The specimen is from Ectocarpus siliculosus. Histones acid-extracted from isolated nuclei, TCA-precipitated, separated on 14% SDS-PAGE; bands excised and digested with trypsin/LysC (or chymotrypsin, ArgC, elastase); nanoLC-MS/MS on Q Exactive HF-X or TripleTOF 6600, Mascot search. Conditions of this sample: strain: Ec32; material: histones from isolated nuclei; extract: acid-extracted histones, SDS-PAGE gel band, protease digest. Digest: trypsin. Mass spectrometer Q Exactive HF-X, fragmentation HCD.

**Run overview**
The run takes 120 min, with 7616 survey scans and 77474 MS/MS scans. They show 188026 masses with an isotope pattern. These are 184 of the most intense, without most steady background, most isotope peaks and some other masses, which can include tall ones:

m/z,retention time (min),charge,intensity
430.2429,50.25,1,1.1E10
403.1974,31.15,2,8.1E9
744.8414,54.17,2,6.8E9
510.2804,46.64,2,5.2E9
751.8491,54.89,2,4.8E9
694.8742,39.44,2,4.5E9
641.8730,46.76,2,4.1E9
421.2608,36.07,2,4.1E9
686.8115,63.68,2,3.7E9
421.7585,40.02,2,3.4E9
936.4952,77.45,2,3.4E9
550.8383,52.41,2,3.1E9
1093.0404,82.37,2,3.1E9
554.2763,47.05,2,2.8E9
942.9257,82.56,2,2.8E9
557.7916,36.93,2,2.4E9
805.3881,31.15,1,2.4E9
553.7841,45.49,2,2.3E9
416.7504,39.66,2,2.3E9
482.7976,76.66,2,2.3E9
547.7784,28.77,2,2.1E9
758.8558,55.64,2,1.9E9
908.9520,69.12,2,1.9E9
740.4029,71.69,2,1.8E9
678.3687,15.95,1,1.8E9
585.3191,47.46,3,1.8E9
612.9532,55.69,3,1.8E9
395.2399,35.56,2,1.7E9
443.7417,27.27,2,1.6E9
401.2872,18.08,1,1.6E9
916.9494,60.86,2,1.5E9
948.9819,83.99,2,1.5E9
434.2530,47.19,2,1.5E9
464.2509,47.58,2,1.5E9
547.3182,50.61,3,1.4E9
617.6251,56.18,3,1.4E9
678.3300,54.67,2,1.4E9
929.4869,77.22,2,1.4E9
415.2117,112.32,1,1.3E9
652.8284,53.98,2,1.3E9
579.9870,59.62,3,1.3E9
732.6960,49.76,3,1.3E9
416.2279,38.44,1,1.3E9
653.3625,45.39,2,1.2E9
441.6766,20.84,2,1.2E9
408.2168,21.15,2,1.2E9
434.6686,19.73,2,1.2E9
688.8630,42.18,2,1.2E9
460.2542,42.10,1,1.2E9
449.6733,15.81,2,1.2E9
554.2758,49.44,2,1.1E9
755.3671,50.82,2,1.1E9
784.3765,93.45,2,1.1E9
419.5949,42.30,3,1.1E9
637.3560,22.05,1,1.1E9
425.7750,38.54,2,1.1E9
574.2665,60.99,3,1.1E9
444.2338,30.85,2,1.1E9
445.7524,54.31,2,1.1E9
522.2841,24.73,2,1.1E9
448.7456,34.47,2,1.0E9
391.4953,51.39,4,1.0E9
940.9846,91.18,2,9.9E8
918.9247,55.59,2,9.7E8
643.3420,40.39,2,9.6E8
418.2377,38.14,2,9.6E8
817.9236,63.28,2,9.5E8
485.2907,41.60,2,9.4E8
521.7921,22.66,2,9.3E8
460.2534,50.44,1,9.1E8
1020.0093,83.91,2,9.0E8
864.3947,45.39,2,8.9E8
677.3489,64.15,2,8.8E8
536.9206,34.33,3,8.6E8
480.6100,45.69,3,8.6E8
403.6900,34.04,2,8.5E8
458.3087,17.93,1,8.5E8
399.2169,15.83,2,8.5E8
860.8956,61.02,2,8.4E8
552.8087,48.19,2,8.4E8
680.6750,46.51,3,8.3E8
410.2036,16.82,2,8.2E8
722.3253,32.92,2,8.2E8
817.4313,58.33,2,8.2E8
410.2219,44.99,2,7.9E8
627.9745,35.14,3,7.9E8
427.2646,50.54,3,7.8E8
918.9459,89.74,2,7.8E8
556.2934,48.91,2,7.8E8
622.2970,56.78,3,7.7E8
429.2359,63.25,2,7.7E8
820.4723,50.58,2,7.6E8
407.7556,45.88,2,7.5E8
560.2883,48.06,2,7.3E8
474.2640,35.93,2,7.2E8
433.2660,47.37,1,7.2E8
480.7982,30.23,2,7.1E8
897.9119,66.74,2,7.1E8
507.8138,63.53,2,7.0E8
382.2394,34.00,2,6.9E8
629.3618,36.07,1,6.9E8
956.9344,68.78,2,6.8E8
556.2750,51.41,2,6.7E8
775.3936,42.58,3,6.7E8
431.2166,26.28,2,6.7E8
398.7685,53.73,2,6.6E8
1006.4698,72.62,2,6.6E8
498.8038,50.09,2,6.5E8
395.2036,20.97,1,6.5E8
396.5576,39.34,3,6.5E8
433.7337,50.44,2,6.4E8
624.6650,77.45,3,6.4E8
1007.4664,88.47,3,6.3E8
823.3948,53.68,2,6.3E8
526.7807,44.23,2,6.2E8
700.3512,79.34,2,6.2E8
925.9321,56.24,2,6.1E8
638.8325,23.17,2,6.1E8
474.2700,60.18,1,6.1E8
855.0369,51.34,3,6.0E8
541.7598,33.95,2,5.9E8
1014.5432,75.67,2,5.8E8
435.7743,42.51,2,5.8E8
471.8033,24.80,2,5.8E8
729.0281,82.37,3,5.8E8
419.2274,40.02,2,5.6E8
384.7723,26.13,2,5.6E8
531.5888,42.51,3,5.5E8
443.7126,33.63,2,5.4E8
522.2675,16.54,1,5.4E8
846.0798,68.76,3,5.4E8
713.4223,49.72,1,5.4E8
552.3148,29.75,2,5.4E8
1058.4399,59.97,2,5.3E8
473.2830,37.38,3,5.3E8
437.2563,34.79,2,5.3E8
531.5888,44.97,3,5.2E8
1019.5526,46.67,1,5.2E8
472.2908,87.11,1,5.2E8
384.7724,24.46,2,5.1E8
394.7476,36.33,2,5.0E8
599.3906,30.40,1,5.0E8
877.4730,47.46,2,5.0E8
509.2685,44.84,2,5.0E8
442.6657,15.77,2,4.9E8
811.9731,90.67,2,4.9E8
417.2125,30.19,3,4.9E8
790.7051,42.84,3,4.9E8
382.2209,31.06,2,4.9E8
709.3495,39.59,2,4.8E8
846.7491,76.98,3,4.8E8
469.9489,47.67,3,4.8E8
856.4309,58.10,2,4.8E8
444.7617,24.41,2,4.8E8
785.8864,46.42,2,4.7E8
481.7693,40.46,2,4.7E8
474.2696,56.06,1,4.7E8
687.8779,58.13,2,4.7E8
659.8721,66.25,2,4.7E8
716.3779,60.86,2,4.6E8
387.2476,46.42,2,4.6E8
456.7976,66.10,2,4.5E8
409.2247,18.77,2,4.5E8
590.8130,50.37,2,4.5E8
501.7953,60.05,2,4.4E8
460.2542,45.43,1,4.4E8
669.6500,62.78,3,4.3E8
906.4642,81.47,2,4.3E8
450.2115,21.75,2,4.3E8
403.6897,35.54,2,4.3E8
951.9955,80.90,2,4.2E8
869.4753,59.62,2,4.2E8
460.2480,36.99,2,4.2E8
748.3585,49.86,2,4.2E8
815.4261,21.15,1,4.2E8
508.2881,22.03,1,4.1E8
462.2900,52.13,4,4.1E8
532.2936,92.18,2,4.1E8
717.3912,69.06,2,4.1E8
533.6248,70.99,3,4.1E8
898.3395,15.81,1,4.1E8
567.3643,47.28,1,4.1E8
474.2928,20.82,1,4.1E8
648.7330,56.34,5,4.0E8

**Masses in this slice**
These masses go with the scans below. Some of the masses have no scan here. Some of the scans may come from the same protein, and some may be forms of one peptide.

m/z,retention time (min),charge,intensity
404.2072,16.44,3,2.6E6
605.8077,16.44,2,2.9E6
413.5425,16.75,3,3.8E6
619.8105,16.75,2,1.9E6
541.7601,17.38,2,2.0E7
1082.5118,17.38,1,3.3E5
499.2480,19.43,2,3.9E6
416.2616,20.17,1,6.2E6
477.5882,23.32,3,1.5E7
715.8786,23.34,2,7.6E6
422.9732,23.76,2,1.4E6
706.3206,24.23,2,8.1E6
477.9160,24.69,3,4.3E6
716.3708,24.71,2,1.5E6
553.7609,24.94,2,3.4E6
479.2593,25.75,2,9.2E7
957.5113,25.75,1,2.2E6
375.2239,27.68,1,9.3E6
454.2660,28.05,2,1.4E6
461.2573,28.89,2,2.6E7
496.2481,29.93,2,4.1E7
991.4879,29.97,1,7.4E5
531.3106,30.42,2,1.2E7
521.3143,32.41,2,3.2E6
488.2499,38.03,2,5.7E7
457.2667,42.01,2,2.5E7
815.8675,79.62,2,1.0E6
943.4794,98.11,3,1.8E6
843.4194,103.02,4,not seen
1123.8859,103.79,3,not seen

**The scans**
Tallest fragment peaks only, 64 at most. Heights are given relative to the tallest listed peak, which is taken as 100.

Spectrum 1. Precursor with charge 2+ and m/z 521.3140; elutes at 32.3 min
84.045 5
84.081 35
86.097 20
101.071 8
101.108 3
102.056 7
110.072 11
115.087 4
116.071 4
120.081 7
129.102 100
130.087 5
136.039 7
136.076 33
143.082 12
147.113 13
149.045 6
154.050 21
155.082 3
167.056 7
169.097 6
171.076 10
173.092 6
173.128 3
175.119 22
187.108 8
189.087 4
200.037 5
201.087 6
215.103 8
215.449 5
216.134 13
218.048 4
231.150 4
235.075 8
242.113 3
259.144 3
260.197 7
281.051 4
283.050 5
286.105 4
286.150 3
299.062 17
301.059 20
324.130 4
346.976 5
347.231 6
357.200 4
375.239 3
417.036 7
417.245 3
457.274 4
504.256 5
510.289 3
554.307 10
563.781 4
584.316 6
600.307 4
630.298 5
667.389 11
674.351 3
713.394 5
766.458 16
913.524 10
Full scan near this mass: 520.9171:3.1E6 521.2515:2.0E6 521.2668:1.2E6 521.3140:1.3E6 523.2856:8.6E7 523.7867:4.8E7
Interpretation: KFVIHIER (0.99)
Protein: 50S ribosomal protein L24, chloroplastic (Esi_0091_0005, D7G8N0)
Peak labels: imm. E-H2O at 84.05 | imm. K-NH3 at 84.08 | imm. L/I at 86.10 | a1 at 101.11 | imm. E at 102.06 | imm. H at 110.07 | imm. F at 120.08 | y1 at 175.12 | b2-NH3 at 259.14 | y2-H2O at 286.15 | b3 at 375.24 | y3 at 417.25 | y7^2 at 457.27 | y4 at 554.31 | y5 at 667.39 | y6 at 766.46 | y7 at 913.52

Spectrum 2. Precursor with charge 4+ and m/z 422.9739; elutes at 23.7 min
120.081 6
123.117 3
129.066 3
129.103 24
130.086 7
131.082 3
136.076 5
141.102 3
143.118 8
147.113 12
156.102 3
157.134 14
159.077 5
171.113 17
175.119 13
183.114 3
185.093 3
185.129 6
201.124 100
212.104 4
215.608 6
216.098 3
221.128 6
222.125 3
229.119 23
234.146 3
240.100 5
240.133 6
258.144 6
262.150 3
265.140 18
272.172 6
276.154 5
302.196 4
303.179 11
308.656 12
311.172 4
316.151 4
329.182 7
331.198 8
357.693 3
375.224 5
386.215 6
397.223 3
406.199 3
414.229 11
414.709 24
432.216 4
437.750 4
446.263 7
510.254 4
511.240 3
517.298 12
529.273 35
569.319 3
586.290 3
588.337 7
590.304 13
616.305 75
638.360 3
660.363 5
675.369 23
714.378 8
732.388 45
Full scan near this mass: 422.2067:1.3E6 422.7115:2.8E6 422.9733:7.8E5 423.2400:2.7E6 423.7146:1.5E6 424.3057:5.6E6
Interpretation: EKAN(deam)GNTVHVGIHPSK (0.50); or EKANGN(deam)TVHVGIHPSK (0.10)
Protein: 50S ribosomal protein L24, chloroplastic (Esi_0091_0005, D7G8N0), if the peptide is right
Peak labels, assuming the first: y1-H2O at 129.10 | y1-NH3 at 130.09 | y1 at 147.11 | y2 at 234.15 | b2-H2O at 240.13 | b2 at 258.14 | b3-H2O at 311.17 | b3 at 329.18 | y3 at 331.20 | y8^2 at 437.75 | y6 at 638.36

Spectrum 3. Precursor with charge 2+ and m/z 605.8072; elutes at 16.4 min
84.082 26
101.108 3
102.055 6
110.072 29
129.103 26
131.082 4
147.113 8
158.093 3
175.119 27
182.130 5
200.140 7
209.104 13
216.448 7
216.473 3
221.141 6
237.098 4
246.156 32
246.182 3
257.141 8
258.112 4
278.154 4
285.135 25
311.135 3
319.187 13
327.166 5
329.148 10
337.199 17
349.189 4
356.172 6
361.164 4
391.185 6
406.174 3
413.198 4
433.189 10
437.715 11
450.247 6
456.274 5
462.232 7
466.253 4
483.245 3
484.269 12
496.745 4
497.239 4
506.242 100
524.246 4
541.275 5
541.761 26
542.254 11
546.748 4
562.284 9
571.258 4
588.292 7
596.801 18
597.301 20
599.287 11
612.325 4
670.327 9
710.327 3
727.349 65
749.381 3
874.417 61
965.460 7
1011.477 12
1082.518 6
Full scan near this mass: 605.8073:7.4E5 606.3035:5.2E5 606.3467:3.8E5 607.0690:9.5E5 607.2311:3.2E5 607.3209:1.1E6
Interpretation: KAHFGAHSEAR (0.99)
Protein: 50S ribosomal protein L24, chloroplastic (Esi_0091_0005, D7G8N0)
Peak labels: imm. K-NH3 at 84.08 | a1 at 101.11 | imm. E at 102.06 | imm. H at 110.07 | y1-NH3 at 158.09 | y1 at 175.12 | b2-H2O at 182.13 | b2 at 200.14 | internal AH at 209.10 | y2 at 246.16 | internal HF-CO at 257.14 | internal HF at 285.14 | b3-H2O at 319.19 | b3 at 337.20 | internal AHF at 356.17 | y8^2 at 437.72 | a4 at 456.27 | y4 at 462.23 | b4-H2O at 466.25 | b4 at 484.27 | y9-H2O^2 at 497.24 | y9^2 at 506.24 | y10^2 at 541.76 | precursor-H2O^2 at 596.80 | precursor-NH3^2 at 597.30 | y5 at 599.29 | b6 at 612.33 | y6 at 670.33 | y7-NH3 at 710.33 | y7 at 727.35 | b7 at 749.38 | y8 at 874.42 | b9 at 965.46 | y9 at 1011.48 | y10 at 1082.52

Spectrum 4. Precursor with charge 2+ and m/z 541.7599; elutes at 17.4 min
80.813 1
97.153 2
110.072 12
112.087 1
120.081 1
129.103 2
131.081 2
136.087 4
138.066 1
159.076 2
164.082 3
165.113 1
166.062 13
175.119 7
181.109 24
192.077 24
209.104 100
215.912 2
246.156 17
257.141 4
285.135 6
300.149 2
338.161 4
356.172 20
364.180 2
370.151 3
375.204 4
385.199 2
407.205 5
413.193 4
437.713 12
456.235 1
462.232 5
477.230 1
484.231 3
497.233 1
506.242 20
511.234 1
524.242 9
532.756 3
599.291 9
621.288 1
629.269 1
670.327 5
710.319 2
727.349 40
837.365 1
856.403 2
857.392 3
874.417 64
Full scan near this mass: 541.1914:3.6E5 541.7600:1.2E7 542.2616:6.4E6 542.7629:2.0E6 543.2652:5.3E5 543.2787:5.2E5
Against scan 3, the neutral mass is about 128.09 Da lighter. The peaks in common include that scan's y2, y4, y5, y6, y7, y8, y8^2 and y9^2. Shifted by that mass: scan 3's b3 to 209.10 (b2 here), b4 to 356.17 (b3 here), b6 to 484.23 (b5 here), b7 to 621.29 (b6 here), b9 to 837.37 (b8 here).
Interpretation: AHFGAHSEAR (0.99)
Protein: 50S ribosomal protein L24, chloroplastic (Esi_0091_0005, D7G8N0)
Peak labels: imm. H at 110.07 | imm. R-NH3 at 112.09 | imm. F at 120.08 | y1 at 175.12 | a2 at 181.11 | b2 at 209.10 | y2 at 246.16 | internal HF-CO at 257.14 | internal HF at 285.14 | y5^2 at 300.15 | b3-H2O at 338.16 | b3 at 356.17 | y7^2 at 364.18 | a4 at 385.20 | b4 at 413.19 | y8^2 at 437.71 | a5 at 456.24 | y4 at 462.23 | b5 at 484.23 | y9-H2O^2 at 497.23 | y9^2 at 506.24 | precursor-H2O^2 at 532.76 | y5 at 599.29 | b6 at 621.29 | y6 at 670.33 | y7-NH3 at 710.32 | y7 at 727.35 | b8 at 837.37 | y8-H2O at 856.40 | y8-NH3 at 857.39 | y8 at 874.42

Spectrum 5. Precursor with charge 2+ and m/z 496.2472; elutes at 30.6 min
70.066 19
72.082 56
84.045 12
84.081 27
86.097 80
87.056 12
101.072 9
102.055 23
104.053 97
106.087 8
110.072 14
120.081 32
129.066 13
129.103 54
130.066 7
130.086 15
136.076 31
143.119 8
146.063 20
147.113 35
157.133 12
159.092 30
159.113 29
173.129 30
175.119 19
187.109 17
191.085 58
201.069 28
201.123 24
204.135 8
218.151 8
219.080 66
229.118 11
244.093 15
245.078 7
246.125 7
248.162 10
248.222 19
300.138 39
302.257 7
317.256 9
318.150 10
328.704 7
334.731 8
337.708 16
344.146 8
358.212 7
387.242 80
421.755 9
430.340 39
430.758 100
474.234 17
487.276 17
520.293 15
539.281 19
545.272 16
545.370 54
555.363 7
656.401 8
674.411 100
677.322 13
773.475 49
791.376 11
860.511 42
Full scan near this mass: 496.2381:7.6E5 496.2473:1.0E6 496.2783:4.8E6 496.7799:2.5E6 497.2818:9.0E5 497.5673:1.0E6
Interpretation: AGDEVM(ox)VVR (0.90)
Protein: 50S ribosomal protein L24, chloroplastic (Esi_0091_0005, D7G8N0)
Peak labels: imm. V at 72.08 | imm. E-H2O at 84.05 | a2 at 101.07 | imm. E at 102.06 | imm. M at 104.05 | b2 at 129.07 | y1 at 175.12 | b3 at 244.09 | y4 at 520.29 | y5-CH4SO at 555.36

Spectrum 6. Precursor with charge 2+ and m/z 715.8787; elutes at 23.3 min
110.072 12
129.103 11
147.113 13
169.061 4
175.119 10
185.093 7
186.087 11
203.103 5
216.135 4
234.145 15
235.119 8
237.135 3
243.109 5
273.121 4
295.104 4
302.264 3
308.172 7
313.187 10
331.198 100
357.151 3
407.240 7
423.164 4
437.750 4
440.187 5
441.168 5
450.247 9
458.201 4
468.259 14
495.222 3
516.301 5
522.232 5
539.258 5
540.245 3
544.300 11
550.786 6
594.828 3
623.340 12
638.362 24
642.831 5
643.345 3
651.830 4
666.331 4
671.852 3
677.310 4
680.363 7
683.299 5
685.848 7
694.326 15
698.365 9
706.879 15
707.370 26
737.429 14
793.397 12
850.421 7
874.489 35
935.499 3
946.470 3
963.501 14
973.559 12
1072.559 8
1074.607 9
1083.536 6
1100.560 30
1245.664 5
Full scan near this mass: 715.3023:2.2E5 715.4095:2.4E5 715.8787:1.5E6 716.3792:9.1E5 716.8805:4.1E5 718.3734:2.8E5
Interpretation: ANGNTVHVGIHPSK (0.99)
Protein: 50S ribosomal protein L24, chloroplastic (Esi_0091_0005, D7G8N0)
Peak labels: imm. H at 110.07 | y1-H2O at 129.10 | y1 at 147.11 | b2-NH3 at 169.06 | internal PS at 185.09 | b2 at 186.09 | y2-H2O at 216.14 | y2 at 234.15 | internal HP at 235.12 | internal VH at 237.14 | b3 at 243.11 | internal GNT at 273.12 | internal GIH at 308.17 | y3-H2O at 313.19 | y3 at 331.20 | b4 at 357.15 | internal HVGI at 407.24 | y8^2 at 437.75 | b5-H2O at 440.19 | b5-NH3 at 441.17 | y4-H2O at 450.25 | b5 at 458.20 | y4 at 468.26 | b6-H2O at 539.26 | b6-NH3 at 540.25 | b11^2 at 550.79 | y11^2 at 594.83 | y12^2 at 623.34 | y6 at 638.36 | b13^2 at 642.83 | a7 at 666.33 | y13-NH3^2 at 671.85 | y13^2 at 680.36 | b7 at 694.33 | precursor-H2O^2 at 706.88 | precursor-NH3^2 at 707.37 | y7 at 737.43 | b8 at 793.40 | b9 at 850.42 | y8 at 874.49 | b10-NH3 at 946.47 | b10 at 963.50 | y9 at 973.56 | a11 at 1072.56 | y10 at 1074.61 | b11-NH3 at 1083.54 | b11 at 1100.56 | y12 at 1245.66

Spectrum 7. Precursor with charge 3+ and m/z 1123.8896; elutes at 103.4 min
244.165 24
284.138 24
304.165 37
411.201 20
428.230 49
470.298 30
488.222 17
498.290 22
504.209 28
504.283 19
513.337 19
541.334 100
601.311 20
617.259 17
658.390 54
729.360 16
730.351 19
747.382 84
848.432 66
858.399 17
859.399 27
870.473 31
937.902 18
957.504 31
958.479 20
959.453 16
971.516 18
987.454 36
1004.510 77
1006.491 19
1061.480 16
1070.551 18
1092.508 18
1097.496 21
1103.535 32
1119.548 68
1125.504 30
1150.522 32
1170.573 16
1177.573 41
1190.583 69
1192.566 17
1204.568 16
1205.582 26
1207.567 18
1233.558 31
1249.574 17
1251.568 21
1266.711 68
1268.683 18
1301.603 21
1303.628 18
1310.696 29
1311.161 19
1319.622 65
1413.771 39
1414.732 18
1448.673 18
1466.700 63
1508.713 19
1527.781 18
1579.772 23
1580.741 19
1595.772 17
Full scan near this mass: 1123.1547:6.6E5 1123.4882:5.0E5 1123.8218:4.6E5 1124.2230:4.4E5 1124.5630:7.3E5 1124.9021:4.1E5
Interpretation: no peptide assigned

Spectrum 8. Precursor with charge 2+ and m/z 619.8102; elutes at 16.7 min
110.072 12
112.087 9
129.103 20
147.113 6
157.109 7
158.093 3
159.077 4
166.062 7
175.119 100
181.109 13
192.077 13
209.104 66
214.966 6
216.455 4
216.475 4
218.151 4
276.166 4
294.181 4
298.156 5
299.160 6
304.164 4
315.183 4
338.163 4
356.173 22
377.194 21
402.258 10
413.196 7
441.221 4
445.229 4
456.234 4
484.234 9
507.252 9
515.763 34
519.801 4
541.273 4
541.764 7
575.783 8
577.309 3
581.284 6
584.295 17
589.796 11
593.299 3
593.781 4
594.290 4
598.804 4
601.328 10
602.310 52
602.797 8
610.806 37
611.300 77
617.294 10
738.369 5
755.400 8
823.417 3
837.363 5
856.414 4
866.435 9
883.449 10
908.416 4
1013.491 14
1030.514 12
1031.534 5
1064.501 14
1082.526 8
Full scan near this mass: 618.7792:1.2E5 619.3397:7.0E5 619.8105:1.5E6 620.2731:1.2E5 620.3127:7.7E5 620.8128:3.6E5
Compared with scan 4, this peptide measures about 156.10 Da heavier. Shared peaks include scan 4's b2, b3, b4, b5, b8 and y1. Shifted by that mass, divided by the ion's charge: that scan's y2 to 402.26 (y3 here), y5 to 755.40 (y6 here), y7 to 883.45 (y8 here), y8 to 1030.51 (y9 here), y8^2 to 515.76 (y9^2 here).
Interpretation: AHFGAHSEARR (0.99)
Protein: 50S ribosomal protein L24, chloroplastic (Esi_0091_0005, D7G8N0)
Peak labels: imm. H at 110.07 | imm. R-NH3 at 112.09 | y1-H2O at 157.11 | y1-NH3 at 158.09 | y1 at 175.12 | a2 at 181.11 | b2 at 209.10 | b3-H2O at 338.16 | b3 at 356.17 | y3 at 402.26 | b4 at 413.20 | a5 at 456.23 | b5 at 484.23 | y9-NH3^2 at 507.25 | y9^2 at 515.76 | y10-NH3^2 at 575.78 | y10^2 at 584.30 | precursor-H2O^2 at 610.81 | precursor-NH3^2 at 611.30 | y6-NH3 at 738.37 | y6 at 755.40 | b8 at 837.36 | y8-NH3 at 866.44 | y8 at 883.45 | b9 at 908.42 | y9-NH3 at 1013.49 | y9 at 1030.51 | b10 at 1064.50

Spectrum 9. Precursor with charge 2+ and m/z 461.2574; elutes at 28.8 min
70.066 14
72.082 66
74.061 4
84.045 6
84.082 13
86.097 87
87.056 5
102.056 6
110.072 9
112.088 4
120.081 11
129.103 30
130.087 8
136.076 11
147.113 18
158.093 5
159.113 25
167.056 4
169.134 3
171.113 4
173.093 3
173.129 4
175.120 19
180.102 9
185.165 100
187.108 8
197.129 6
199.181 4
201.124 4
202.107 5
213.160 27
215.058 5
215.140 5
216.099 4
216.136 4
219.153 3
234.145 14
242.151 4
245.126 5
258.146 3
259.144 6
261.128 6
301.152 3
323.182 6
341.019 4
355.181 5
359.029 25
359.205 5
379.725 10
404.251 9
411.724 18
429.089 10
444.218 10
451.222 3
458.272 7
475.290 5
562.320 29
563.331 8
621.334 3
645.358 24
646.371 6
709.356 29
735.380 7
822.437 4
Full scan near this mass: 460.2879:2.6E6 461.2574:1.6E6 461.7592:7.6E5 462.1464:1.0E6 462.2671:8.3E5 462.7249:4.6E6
Interpretation: VLM(ox)SAGLSK (0.99)
Protein: 50S ribosomal protein L24, chloroplastic (Esi_0091_0005, D7G8N0)
Peak labels: imm. V at 72.08 | imm. K-NH3 at 84.08 | imm. L/I at 86.10 | y1-H2O at 129.10 | y1-NH3 at 130.09 | y1 at 147.11 | internal GL at 171.11 | internal LS-CO at 173.13 | a2 at 185.17 | internal LS at 201.12 | b2 at 213.16 | internal SAG at 216.10 | y2-H2O at 216.14 | y2 at 234.15 | internal AGL at 242.15 | internal GLS at 258.15 | internal LM(ox) at 261.13 | y7-CH4SO^2 at 323.18 | y7^2 at 355.18 | y8-CH4SO^2 at 379.73 | y4 at 404.25 | y8^2 at 411.72 | y5 at 475.29 | y6 at 562.32 | y7-CH4SO at 645.36 | y7 at 709.36 | y8 at 822.44

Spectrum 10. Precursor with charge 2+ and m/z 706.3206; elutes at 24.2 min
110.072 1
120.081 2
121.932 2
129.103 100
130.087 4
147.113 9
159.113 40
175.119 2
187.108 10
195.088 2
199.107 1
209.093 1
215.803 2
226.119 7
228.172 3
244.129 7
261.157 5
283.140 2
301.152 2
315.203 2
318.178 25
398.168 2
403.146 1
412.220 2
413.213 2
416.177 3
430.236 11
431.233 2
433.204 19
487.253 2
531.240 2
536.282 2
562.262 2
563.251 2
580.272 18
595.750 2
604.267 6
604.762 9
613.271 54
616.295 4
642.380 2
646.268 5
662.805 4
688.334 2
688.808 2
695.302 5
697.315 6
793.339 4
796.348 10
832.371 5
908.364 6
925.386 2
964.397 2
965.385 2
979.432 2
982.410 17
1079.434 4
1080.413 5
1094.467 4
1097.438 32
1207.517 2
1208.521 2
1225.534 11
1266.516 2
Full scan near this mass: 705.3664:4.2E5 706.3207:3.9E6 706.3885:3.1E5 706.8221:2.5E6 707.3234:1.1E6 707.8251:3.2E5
Interpretation: no confident match

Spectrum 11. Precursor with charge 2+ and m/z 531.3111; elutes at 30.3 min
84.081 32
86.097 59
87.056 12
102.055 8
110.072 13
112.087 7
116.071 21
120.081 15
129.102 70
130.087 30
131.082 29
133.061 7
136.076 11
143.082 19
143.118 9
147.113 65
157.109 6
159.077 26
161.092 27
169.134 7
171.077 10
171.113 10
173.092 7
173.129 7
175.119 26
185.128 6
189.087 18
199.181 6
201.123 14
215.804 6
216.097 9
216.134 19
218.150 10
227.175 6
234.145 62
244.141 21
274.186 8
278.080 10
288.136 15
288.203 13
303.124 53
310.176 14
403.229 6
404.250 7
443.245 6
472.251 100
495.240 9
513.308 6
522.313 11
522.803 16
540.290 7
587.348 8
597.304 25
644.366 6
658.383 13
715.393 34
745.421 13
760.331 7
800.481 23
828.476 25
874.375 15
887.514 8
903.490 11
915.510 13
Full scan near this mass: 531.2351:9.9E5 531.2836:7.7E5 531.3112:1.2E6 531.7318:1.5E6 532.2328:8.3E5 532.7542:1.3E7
Compared with scan 9, this peptide measures about 140.11 Da heavier. Shared peaks include that scan's y1, y2 and y4.
Interpretation: RVLMSAGLSK (0.90)
Protein: 50S ribosomal protein L24, chloroplastic (Esi_0091_0005, D7G8N0)
Peak labels: imm. K-NH3 at 84.08 | imm. L/I at 86.10 | imm. R-NH3 at 112.09 | y1-H2O at 129.10 | y1-NH3 at 130.09 | y1 at 147.11 | internal SAG at 216.10 | y2-H2O at 216.13 | y2 at 234.15 | y4 at 404.25 | precursor-NH3^2 at 522.80 | b7 at 715.39 | a8 at 800.48 | b8 at 828.48 | a9 at 887.51 | b9 at 915.51

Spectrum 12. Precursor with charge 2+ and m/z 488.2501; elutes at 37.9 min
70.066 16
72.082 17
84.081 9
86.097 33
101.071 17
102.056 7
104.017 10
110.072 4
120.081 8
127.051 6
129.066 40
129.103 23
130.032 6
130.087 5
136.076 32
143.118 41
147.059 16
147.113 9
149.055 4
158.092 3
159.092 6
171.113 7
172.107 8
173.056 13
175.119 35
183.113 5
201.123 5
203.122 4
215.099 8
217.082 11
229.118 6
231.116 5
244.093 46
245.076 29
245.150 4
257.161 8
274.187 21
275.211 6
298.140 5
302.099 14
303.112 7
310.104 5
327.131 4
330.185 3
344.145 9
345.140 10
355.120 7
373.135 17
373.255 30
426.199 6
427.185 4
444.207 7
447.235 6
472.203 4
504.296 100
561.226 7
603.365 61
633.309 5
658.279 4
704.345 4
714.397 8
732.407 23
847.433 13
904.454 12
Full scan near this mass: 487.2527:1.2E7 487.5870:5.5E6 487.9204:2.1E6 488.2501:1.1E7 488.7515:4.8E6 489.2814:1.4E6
Compared with scan 5, this peptide measures about 15.99 Da lighter. Shared peaks include that scan's b2, b3 and y1. Moved by the same mass: scan 5's y4 to 504.30.
Interpretation: AGDEVMVVR (0.99)
Protein: 50S ribosomal protein L24, chloroplastic (Esi_0091_0005, D7G8N0)
Peak labels: imm. V at 72.08 | a2 at 101.07 | imm. E at 102.06 | b2 at 129.07 | y1-NH3 at 158.09 | internal GD at 173.06 | y1 at 175.12 | internal EV-CO at 201.12 | internal VM-CO at 203.12 | internal DE-CO at 217.08 | internal EV at 229.12 | internal VM at 231.12 | b3 at 244.09 | internal DE at 245.08 | y2-NH3 at 257.16 | y2 at 274.19 | internal GDE at 302.10 | internal VMV at 330.19 | internal DEV at 344.15 | a4 at 345.14 | b4 at 373.14 | y3 at 373.26 | a5 at 444.21 | b5 at 472.20 | y4 at 504.30 | y5 at 603.37 | y6-H2O at 714.40 | y6 at 732.41 | y7 at 847.43 | y8 at 904.45

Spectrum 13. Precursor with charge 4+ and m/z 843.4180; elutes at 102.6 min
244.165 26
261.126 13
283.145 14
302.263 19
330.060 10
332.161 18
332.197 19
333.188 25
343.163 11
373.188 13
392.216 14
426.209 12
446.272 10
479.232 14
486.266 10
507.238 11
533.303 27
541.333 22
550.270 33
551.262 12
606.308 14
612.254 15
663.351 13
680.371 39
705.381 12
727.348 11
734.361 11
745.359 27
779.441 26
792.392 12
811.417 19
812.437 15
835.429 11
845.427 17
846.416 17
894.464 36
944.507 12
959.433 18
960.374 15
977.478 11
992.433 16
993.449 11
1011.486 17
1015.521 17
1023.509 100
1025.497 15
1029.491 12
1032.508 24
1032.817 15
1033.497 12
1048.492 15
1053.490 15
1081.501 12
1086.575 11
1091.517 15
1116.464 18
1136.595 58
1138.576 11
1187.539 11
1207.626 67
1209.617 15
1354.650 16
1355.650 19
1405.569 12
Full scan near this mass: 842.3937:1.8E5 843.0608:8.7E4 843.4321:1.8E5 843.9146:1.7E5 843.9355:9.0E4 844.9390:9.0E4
Interpretation: unknown
Some peaks fit a peptide that may have been co-isolated: AFLM(ox)AIEDVFSITGR/2 at m/z 843.43, with b3 at 332.20 | y3 at 333.19 | y4 at 446.27 | b4 at 479.23 | y5 at 533.30 | b5 at 550.27 | b6 at 663.35 | y6 at 680.37 | y7 at 779.44 | b7 at 792.39 | y8 at 894.46 | y9 at 1023.51 | y10 at 1136.60 | y11 at 1207.63

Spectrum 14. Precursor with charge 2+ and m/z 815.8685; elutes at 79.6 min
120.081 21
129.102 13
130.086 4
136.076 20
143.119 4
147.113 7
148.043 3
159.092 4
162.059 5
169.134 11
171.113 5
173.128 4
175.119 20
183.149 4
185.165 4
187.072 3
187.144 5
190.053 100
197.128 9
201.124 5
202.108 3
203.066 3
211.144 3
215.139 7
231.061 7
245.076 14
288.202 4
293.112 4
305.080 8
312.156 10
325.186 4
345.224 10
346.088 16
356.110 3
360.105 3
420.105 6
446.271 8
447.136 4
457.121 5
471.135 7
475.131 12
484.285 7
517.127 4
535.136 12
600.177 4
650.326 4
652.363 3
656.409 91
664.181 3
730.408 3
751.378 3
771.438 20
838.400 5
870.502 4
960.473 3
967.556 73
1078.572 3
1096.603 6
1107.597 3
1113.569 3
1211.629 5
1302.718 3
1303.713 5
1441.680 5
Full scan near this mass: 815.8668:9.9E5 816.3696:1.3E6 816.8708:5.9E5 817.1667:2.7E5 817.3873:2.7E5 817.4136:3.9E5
Interpretation: (ac)-M(ox)DDDEPVDPLTGIR (0.99)
Protein: Ubiquinol cytochrome c reductase subunit 6 (QCR, D8LEI8)
Peak labels: internal GI-CO at 143.12 | a1 at 162.06 | internal PV-CO at 169.13 | internal GI at 171.11 | y1 at 175.12 | internal PL-CO at 183.15 | internal LT-CO at 187.14 | b1 at 190.05 | internal PV at 197.13 | internal DD-CO at 203.07 | internal PL at 211.14 | internal LT at 215.14 | internal DD at 231.06 | internal DE at 245.08 | y2 at 288.20 | b2 at 305.08 | internal PVD at 312.16 | y3 at 345.22 | internal DDD at 346.09 | b3-CH4SO at 356.11 | internal DDE at 360.11 | b3 at 420.11 | y4 at 446.27 | b4-CH4SO at 471.14 | internal DDDE at 475.13 | y9^2 at 484.29 | b4-H2O at 517.13 | b4 at 535.14 | b5-CH4SO at 600.18 | y6 at 656.41 | b5 at 664.18 | y7 at 771.44 | y8 at 870.50 | y9 at 967.56 | y10-H2O at 1078.57 | y10 at 1096.60 | y11 at 1211.63 | y13 at 1441.68

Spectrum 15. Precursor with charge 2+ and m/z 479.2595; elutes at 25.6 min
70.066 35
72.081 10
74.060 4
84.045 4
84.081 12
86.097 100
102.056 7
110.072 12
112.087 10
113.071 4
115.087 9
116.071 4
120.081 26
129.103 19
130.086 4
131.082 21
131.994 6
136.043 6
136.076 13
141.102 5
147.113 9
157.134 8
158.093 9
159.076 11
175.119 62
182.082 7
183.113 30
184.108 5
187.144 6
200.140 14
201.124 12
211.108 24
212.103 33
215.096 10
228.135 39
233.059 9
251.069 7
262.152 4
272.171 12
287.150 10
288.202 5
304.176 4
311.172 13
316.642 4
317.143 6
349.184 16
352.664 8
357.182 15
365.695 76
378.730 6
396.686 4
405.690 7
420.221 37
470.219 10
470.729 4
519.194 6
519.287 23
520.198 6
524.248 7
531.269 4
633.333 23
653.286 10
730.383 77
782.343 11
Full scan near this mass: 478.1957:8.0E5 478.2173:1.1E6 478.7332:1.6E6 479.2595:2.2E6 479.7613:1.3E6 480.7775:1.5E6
Interpretation: LNPNVASSR (0.99)
Protein: 50S ribosomal protein L24, chloroplastic (Esi_0091_0005, D7G8N0)
Peak labels: imm. P at 70.07 | imm. V at 72.08 | imm. L/I at 86.10 | imm. R-NH3 at 112.09 | internal AS-CO at 131.08 | y1-NH3 at 158.09 | internal AS at 159.08 | y1 at 175.12 | internal NP-CO at 184.11 | a2 at 200.14 | b2-NH3 at 211.11 | internal NP at 212.10 | b2 at 228.14 | y2 at 262.15 | internal PNV at 311.17 | y3 at 349.18 | y7-NH3^2 at 357.18 | y7^2 at 365.70 | y4 at 420.22 | y5 at 519.29 | y6 at 633.33 | y7 at 730.38

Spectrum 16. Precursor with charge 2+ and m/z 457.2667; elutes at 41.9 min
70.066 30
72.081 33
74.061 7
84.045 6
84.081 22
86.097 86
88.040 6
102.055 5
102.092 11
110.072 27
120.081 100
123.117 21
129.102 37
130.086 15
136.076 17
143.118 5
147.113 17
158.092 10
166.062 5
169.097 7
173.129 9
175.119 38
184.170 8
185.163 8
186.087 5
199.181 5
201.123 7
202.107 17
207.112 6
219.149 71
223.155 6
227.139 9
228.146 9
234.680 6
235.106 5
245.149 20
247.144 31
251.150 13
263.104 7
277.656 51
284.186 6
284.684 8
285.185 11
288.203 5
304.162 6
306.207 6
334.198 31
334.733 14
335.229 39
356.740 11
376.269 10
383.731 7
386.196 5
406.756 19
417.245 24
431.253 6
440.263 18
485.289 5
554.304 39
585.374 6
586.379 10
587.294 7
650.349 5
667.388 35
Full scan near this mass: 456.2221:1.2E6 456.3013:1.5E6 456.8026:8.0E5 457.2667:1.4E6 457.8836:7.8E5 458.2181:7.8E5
Against scan 1, the neutral mass is about 128.09 Da lighter. The peaks in common include scan 1's y1, y3, y4 and y5. Shifted by that mass: that scan's b3 to 247.14 (b2 here).
Interpretation: FVIHIER (0.99)
Protein: 50S ribosomal protein L24, chloroplastic (Esi_0091_0005, D7G8N0)
Peak labels: imm. V at 72.08 | imm. E-H2O at 84.05 | imm. L/I at 86.10 | imm. E at 102.06 | imm. H at 110.07 | imm. F at 120.08 | y1-NH3 at 158.09 | y1 at 175.12 | a2 at 219.15 | internal IH-CO at 223.16 | b2 at 247.14 | internal IH at 251.15 | y4^2 at 277.66 | y2 at 304.16 | y5^2 at 334.20 | y6^2 at 383.73 | y3 at 417.25 | y4 at 554.30 | y5 at 667.39

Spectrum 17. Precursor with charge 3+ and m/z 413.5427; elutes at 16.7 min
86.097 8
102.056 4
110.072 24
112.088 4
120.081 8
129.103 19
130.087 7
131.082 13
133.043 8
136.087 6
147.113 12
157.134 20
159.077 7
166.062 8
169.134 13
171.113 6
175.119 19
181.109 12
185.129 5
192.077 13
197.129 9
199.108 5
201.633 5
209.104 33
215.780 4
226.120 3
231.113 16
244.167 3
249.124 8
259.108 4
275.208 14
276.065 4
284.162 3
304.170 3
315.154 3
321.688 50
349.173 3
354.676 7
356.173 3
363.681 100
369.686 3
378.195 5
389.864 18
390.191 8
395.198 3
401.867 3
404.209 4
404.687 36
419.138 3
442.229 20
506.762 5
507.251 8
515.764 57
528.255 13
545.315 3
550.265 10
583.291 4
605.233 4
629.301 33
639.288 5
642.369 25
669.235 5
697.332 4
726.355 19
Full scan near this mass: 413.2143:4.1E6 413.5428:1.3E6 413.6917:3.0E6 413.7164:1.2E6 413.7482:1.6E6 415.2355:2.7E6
Same neutral mass as scan 8, in a different charge state and at about the same time. Recurring here: that scan's b2, b3, y1 and y9^2.
Interpretation: AHFGAHSEARR (0.99)
Protein: 50S ribosomal protein L24, chloroplastic (Esi_0091_0005, D7G8N0)
Peak labels: imm. E at 102.06 | imm. H at 110.07 | imm. R-NH3 at 112.09 | imm. F at 120.08 | y1 at 175.12 | a2 at 181.11 | y3^2 at 201.63 | b2 at 209.10 | b3 at 356.17 | y6-NH3^2 at 369.69 | y10^3 at 389.86 | y8^2 at 442.23 | y9-H2O^2 at 506.76 | y9-NH3^2 at 507.25 | y9^2 at 515.76

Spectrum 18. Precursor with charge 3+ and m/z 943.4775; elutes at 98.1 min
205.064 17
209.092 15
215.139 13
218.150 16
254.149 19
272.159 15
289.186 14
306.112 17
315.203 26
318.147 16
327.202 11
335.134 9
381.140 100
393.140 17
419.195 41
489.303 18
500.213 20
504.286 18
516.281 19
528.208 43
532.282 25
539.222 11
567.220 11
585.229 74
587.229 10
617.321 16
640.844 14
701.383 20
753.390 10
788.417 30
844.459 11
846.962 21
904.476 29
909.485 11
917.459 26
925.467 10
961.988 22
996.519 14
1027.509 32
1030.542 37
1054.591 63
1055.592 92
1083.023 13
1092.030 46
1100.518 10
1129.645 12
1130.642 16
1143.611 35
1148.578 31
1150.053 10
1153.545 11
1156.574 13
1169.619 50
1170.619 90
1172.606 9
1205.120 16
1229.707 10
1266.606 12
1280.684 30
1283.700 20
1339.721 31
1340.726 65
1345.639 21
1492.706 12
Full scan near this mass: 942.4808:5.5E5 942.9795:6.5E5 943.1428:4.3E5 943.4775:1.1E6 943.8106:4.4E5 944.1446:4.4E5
Interpretation: no reliable match
Some peaks fit a peptide that may have been co-isolated: QPGDFGLDPLNLTSNPAK/2 at m/z 942.48, with y2 at 218.15 | y3 at 315.20 | y5 at 516.28 | y6 at 617.32 | y10 at 1054.59 | y11 at 1169.62 | y13 at 1339.72

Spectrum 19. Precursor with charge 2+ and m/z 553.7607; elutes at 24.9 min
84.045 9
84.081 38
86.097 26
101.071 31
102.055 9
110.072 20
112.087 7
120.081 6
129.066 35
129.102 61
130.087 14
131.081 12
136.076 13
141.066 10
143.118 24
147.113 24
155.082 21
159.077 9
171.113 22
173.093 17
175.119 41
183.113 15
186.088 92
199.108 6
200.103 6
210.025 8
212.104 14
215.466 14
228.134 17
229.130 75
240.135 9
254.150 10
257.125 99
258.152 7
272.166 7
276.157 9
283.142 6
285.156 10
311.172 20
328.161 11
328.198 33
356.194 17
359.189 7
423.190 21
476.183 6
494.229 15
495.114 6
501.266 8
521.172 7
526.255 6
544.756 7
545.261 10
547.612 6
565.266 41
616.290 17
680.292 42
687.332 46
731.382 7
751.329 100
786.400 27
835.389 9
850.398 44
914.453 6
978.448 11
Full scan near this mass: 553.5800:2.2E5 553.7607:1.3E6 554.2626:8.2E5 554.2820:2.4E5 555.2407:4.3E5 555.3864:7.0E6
Interpretation: GAGAVADAAM(ox)EK (0.99)
Protein: PX domain-containing protein (Esi_0055_0104, D7G4B6)
Peak labels: imm. E-H2O at 84.05 | imm. K-NH3 at 84.08 | a2 at 101.07 | imm. E at 102.06 | b2 at 129.07 | y1-H2O at 129.10 | y1-NH3 at 130.09 | internal AV-CO at 143.12 | y1 at 147.11 | internal AV at 171.11 | b3 at 186.09 | internal AGA at 200.10 | internal GAV at 228.13 | a4 at 229.13 | b4 at 257.13 | y2 at 276.16 | a5 at 328.20 | b5 at 356.19 | y3 at 423.19 | y4 at 494.23 | y5-CH4SO at 501.27 | precursor-H2O^2 at 544.76 | y5 at 565.27 | y6-CH4SO at 616.29 | y6 at 680.29 | y7-CH4SO at 687.33 | y7 at 751.33 | y8-CH4SO at 786.40 | y8 at 850.40 | y10-CH4SO at 914.45 | y10 at 978.45

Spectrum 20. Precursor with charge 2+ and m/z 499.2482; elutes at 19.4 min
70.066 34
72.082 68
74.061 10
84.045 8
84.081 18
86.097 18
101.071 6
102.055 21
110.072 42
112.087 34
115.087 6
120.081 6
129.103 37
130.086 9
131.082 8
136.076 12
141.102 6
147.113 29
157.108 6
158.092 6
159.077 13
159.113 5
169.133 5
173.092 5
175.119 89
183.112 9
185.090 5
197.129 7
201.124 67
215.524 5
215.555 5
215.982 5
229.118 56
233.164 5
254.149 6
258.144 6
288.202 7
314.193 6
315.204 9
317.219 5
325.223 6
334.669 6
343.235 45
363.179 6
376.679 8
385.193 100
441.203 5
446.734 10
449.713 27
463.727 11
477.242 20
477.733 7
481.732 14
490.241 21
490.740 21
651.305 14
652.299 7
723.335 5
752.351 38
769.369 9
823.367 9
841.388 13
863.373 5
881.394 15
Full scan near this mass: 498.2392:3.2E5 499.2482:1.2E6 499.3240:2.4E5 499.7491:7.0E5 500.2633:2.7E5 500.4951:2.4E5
Interpretation: VETC(pam)YRR (0.75)
Protein: 50S ribosomal protein L24, chloroplastic (Esi_0091_0005, D7G8N0), if the peptide is right
Peak labels: imm. V at 72.08 | imm. T at 74.06 | imm. E-H2O at 84.05 | imm. E at 102.06 | imm. R-NH3 at 112.09 | imm. Y at 136.08 | y1-H2O at 157.11 | y1-NH3 at 158.09 | y1 at 175.12 | a2 at 201.12 | b2 at 229.12 | y2-NH3 at 314.19 | y4^2 at 334.67 | y5-NH3^2 at 376.68 | y5^2 at 385.19 | y6-NH3^2 at 441.20 | y6^2 at 449.71 | precursor-H2O^2 at 490.24 | precursor-NH3^2 at 490.74 | y4-NH3 at 651.31 | y5-NH3 at 752.35 | y6-NH3 at 881.39

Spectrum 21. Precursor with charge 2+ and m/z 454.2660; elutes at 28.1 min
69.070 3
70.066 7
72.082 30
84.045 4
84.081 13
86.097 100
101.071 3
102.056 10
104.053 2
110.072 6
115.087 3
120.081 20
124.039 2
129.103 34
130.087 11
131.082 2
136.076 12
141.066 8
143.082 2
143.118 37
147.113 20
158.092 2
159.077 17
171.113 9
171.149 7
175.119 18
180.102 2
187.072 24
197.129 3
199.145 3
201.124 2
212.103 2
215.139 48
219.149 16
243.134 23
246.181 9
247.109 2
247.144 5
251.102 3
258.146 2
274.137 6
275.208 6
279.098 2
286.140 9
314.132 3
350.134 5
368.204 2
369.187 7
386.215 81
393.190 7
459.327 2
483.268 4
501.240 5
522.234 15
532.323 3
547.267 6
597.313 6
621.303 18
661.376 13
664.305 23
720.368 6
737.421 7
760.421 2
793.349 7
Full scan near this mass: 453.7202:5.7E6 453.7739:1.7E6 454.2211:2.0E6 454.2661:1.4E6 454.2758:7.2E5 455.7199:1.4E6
Interpretation: unidentified

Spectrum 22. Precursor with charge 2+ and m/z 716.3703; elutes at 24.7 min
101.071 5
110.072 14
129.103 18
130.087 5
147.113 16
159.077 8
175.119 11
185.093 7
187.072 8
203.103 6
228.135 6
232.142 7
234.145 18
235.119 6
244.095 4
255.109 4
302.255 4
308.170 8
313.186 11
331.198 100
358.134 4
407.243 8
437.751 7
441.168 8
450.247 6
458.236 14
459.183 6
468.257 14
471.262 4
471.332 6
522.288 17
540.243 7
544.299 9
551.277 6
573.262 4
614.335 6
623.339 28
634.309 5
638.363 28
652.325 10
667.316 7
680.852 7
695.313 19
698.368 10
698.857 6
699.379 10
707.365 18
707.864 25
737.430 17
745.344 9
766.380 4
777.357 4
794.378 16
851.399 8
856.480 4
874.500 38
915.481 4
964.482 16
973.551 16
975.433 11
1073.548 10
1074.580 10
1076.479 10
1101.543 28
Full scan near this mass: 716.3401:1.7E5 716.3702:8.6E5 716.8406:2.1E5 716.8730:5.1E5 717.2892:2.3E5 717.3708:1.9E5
Relative to scan 6, the neutral mass is about 0.98 Da heavier. The peaks in common include that scan's y2, y3, y4, y6, y7, y8^2, y9 and y12^2. Moved by the same mass: that scan's b2 to 187.07, b3 to 244.10, b4 to 358.13, b5 to 459.18, b7 to 695.31.
Interpretation: AN(deam)GNTVHVGIHPSK (0.99)
Protein: 50S ribosomal protein L24, chloroplastic (Esi_0091_0005, D7G8N0)
Peak labels: imm. H at 110.07 | y1-H2O at 129.10 | y1-NH3 at 130.09 | y1 at 147.11 | a2 at 159.08 | internal PS at 185.09 | b2 at 187.07 | y2 at 234.15 | internal HP at 235.12 | b3 at 244.10 | internal GIH at 308.17 | y3-H2O at 313.19 | y3 at 331.20 | b4 at 358.13 | internal HVGI at 407.24 | y8^2 at 437.75 | b5-H2O at 441.17 | y4-H2O at 450.25 | b5 at 459.18 | y4 at 468.26 | b6-H2O at 540.24 | b11^2 at 551.28 | y12-H2O^2 at 614.34 | y12^2 at 623.34 | b13-H2O^2 at 634.31 | y6 at 638.36 | a7 at 667.32 | y13^2 at 680.85 | b7 at 695.31 | precursor-H2O^2 at 707.37 | precursor-NH3^2 at 707.86 | y7 at 737.43 | a8 at 766.38 | b8-NH3 at 777.36 | b8 at 794.38 | b9 at 851.40 | y8-H2O at 856.48 | b10 at 964.48 | y9 at 973.55 | a11 at 1073.55 | b11 at 1101.54

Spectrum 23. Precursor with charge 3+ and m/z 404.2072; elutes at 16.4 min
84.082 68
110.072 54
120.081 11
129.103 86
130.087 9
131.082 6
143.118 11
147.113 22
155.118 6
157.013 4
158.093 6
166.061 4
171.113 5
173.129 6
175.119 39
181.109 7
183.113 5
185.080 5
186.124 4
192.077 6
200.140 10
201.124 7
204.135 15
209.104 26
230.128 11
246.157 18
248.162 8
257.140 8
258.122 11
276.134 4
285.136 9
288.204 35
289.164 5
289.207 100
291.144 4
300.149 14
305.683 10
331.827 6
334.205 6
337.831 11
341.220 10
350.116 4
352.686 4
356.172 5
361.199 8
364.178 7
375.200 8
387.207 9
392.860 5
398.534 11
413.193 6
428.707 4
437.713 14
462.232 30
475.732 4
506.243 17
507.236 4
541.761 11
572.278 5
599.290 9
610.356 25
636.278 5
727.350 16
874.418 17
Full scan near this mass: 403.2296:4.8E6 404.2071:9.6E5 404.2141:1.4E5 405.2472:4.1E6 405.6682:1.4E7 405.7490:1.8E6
Same neutral mass as scan 3, at another charge and at about the same time. The peaks in common include that scan's y2, y4, y5, y7, y8, y8^2, y9^2 and y10^2.
Interpretation: KAHFGAHSEAR (0.99)
Protein: 50S ribosomal protein L24, chloroplastic (Esi_0091_0005, D7G8N0)
Peak labels: imm. K-NH3 at 84.08 | imm. H at 110.07 | imm. F at 120.08 | y1-NH3 at 158.09 | y1 at 175.12 | b2-NH3 at 183.11 | b2 at 200.14 | y2 at 246.16 | internal FGA at 276.13 | y5-H2O^2 at 291.14 | y5^2 at 300.15 | y9^3 at 337.83 | internal AHF at 356.17 | y7^2 at 364.18 | y3 at 375.20 | precursor-NH3^3 at 398.53 | internal AHFG at 413.19 | y8-H2O^2 at 428.71 | y8^2 at 437.71 | y4 at 462.23 | y9^2 at 506.24 | y10^2 at 541.76 | y5 at 599.29 | y7 at 727.35 | y8 at 874.42

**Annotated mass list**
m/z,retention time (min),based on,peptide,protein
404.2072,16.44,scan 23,KAHFGAHSEAR,"50S ribosomal protein L24, chloroplastic (D7G8N0)"
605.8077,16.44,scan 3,KAHFGAHSEAR,"50S ribosomal protein L24, chloroplastic (D7G8N0)"
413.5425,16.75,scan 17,AHFGAHSEARR,"50S ribosomal protein L24, chloroplastic (D7G8N0)"
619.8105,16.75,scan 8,AHFGAHSEARR,"50S ribosomal protein L24, chloroplastic (D7G8N0)"
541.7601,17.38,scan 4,AHFGAHSEAR,"50S ribosomal protein L24, chloroplastic (D7G8N0)"
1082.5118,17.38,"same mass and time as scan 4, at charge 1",AHFGAHSEAR,"50S ribosomal protein L24, chloroplastic (D7G8N0)"
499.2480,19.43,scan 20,VETC(pam)YRR (uncertain),"50S ribosomal protein L24, chloroplastic (D7G8N0), if the peptide is right"
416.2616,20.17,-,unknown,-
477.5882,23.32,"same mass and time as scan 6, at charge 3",ANGNTVHVGIHPSK,"50S ribosomal protein L24, chloroplastic (D7G8N0)"
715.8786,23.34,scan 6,ANGNTVHVGIHPSK,"50S ribosomal protein L24, chloroplastic (D7G8N0)"
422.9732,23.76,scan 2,EKAN(deam)GNTVHVGIHPSK (uncertain),"50S ribosomal protein L24, chloroplastic (D7G8N0), if the peptide is right"
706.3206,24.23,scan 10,unknown,-
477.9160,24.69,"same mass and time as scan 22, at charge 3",AN(deam)GNTVHVGIHPSK,"50S ribosomal protein L24, chloroplastic (D7G8N0)"
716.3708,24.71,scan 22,AN(deam)GNTVHVGIHPSK,"50S ribosomal protein L24, chloroplastic (D7G8N0)"
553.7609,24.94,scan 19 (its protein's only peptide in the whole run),GAGAVADAAM(ox)EK,PX domain-containing protein (D7G4B6) (rests on one peptide)
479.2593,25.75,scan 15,LNPNVASSR,"50S ribosomal protein L24, chloroplastic (D7G8N0)"
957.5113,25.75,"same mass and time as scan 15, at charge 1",LNPNVASSR,"50S ribosomal protein L24, chloroplastic (D7G8N0)"
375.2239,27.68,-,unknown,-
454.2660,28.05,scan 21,unknown,-
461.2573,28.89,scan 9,VLM(ox)SAGLSK,"50S ribosomal protein L24, chloroplastic (D7G8N0)"
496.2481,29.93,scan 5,AGDEVM(ox)VVR,"50S ribosomal protein L24, chloroplastic (D7G8N0)"
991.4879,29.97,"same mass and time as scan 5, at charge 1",AGDEVM(ox)VVR,"50S ribosomal protein L24, chloroplastic (D7G8N0)"
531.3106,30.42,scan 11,RVLMSAGLSK,"50S ribosomal protein L24, chloroplastic (D7G8N0)"
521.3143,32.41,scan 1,KFVIHIER,"50S ribosomal protein L24, chloroplastic (D7G8N0)"
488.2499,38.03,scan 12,AGDEVMVVR,"50S ribosomal protein L24, chloroplastic (D7G8N0)"
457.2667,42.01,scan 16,FVIHIER,"50S ribosomal protein L24, chloroplastic (D7G8N0)"
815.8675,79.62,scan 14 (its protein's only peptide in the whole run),(ac)-M(ox)DDDEPVDPLTGIR,QCR (rests on one peptide)
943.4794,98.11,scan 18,unknown,-
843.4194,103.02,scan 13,unknown,-
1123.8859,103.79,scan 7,unknown,-

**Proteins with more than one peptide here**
- Scans 1, 3, 4, 5, 6, 8, 9, 11, 12, 15, 16, 17, 22 and 23: 10 peptides of 50S ribosomal protein L24, chloroplastic (Esi_0091_0005, D7G8N0). These scans cover residues 29-37, 42-62, 77-85, 102-109 and 115-128 of its 171 residues. Scans 2 and 20 may belong here too.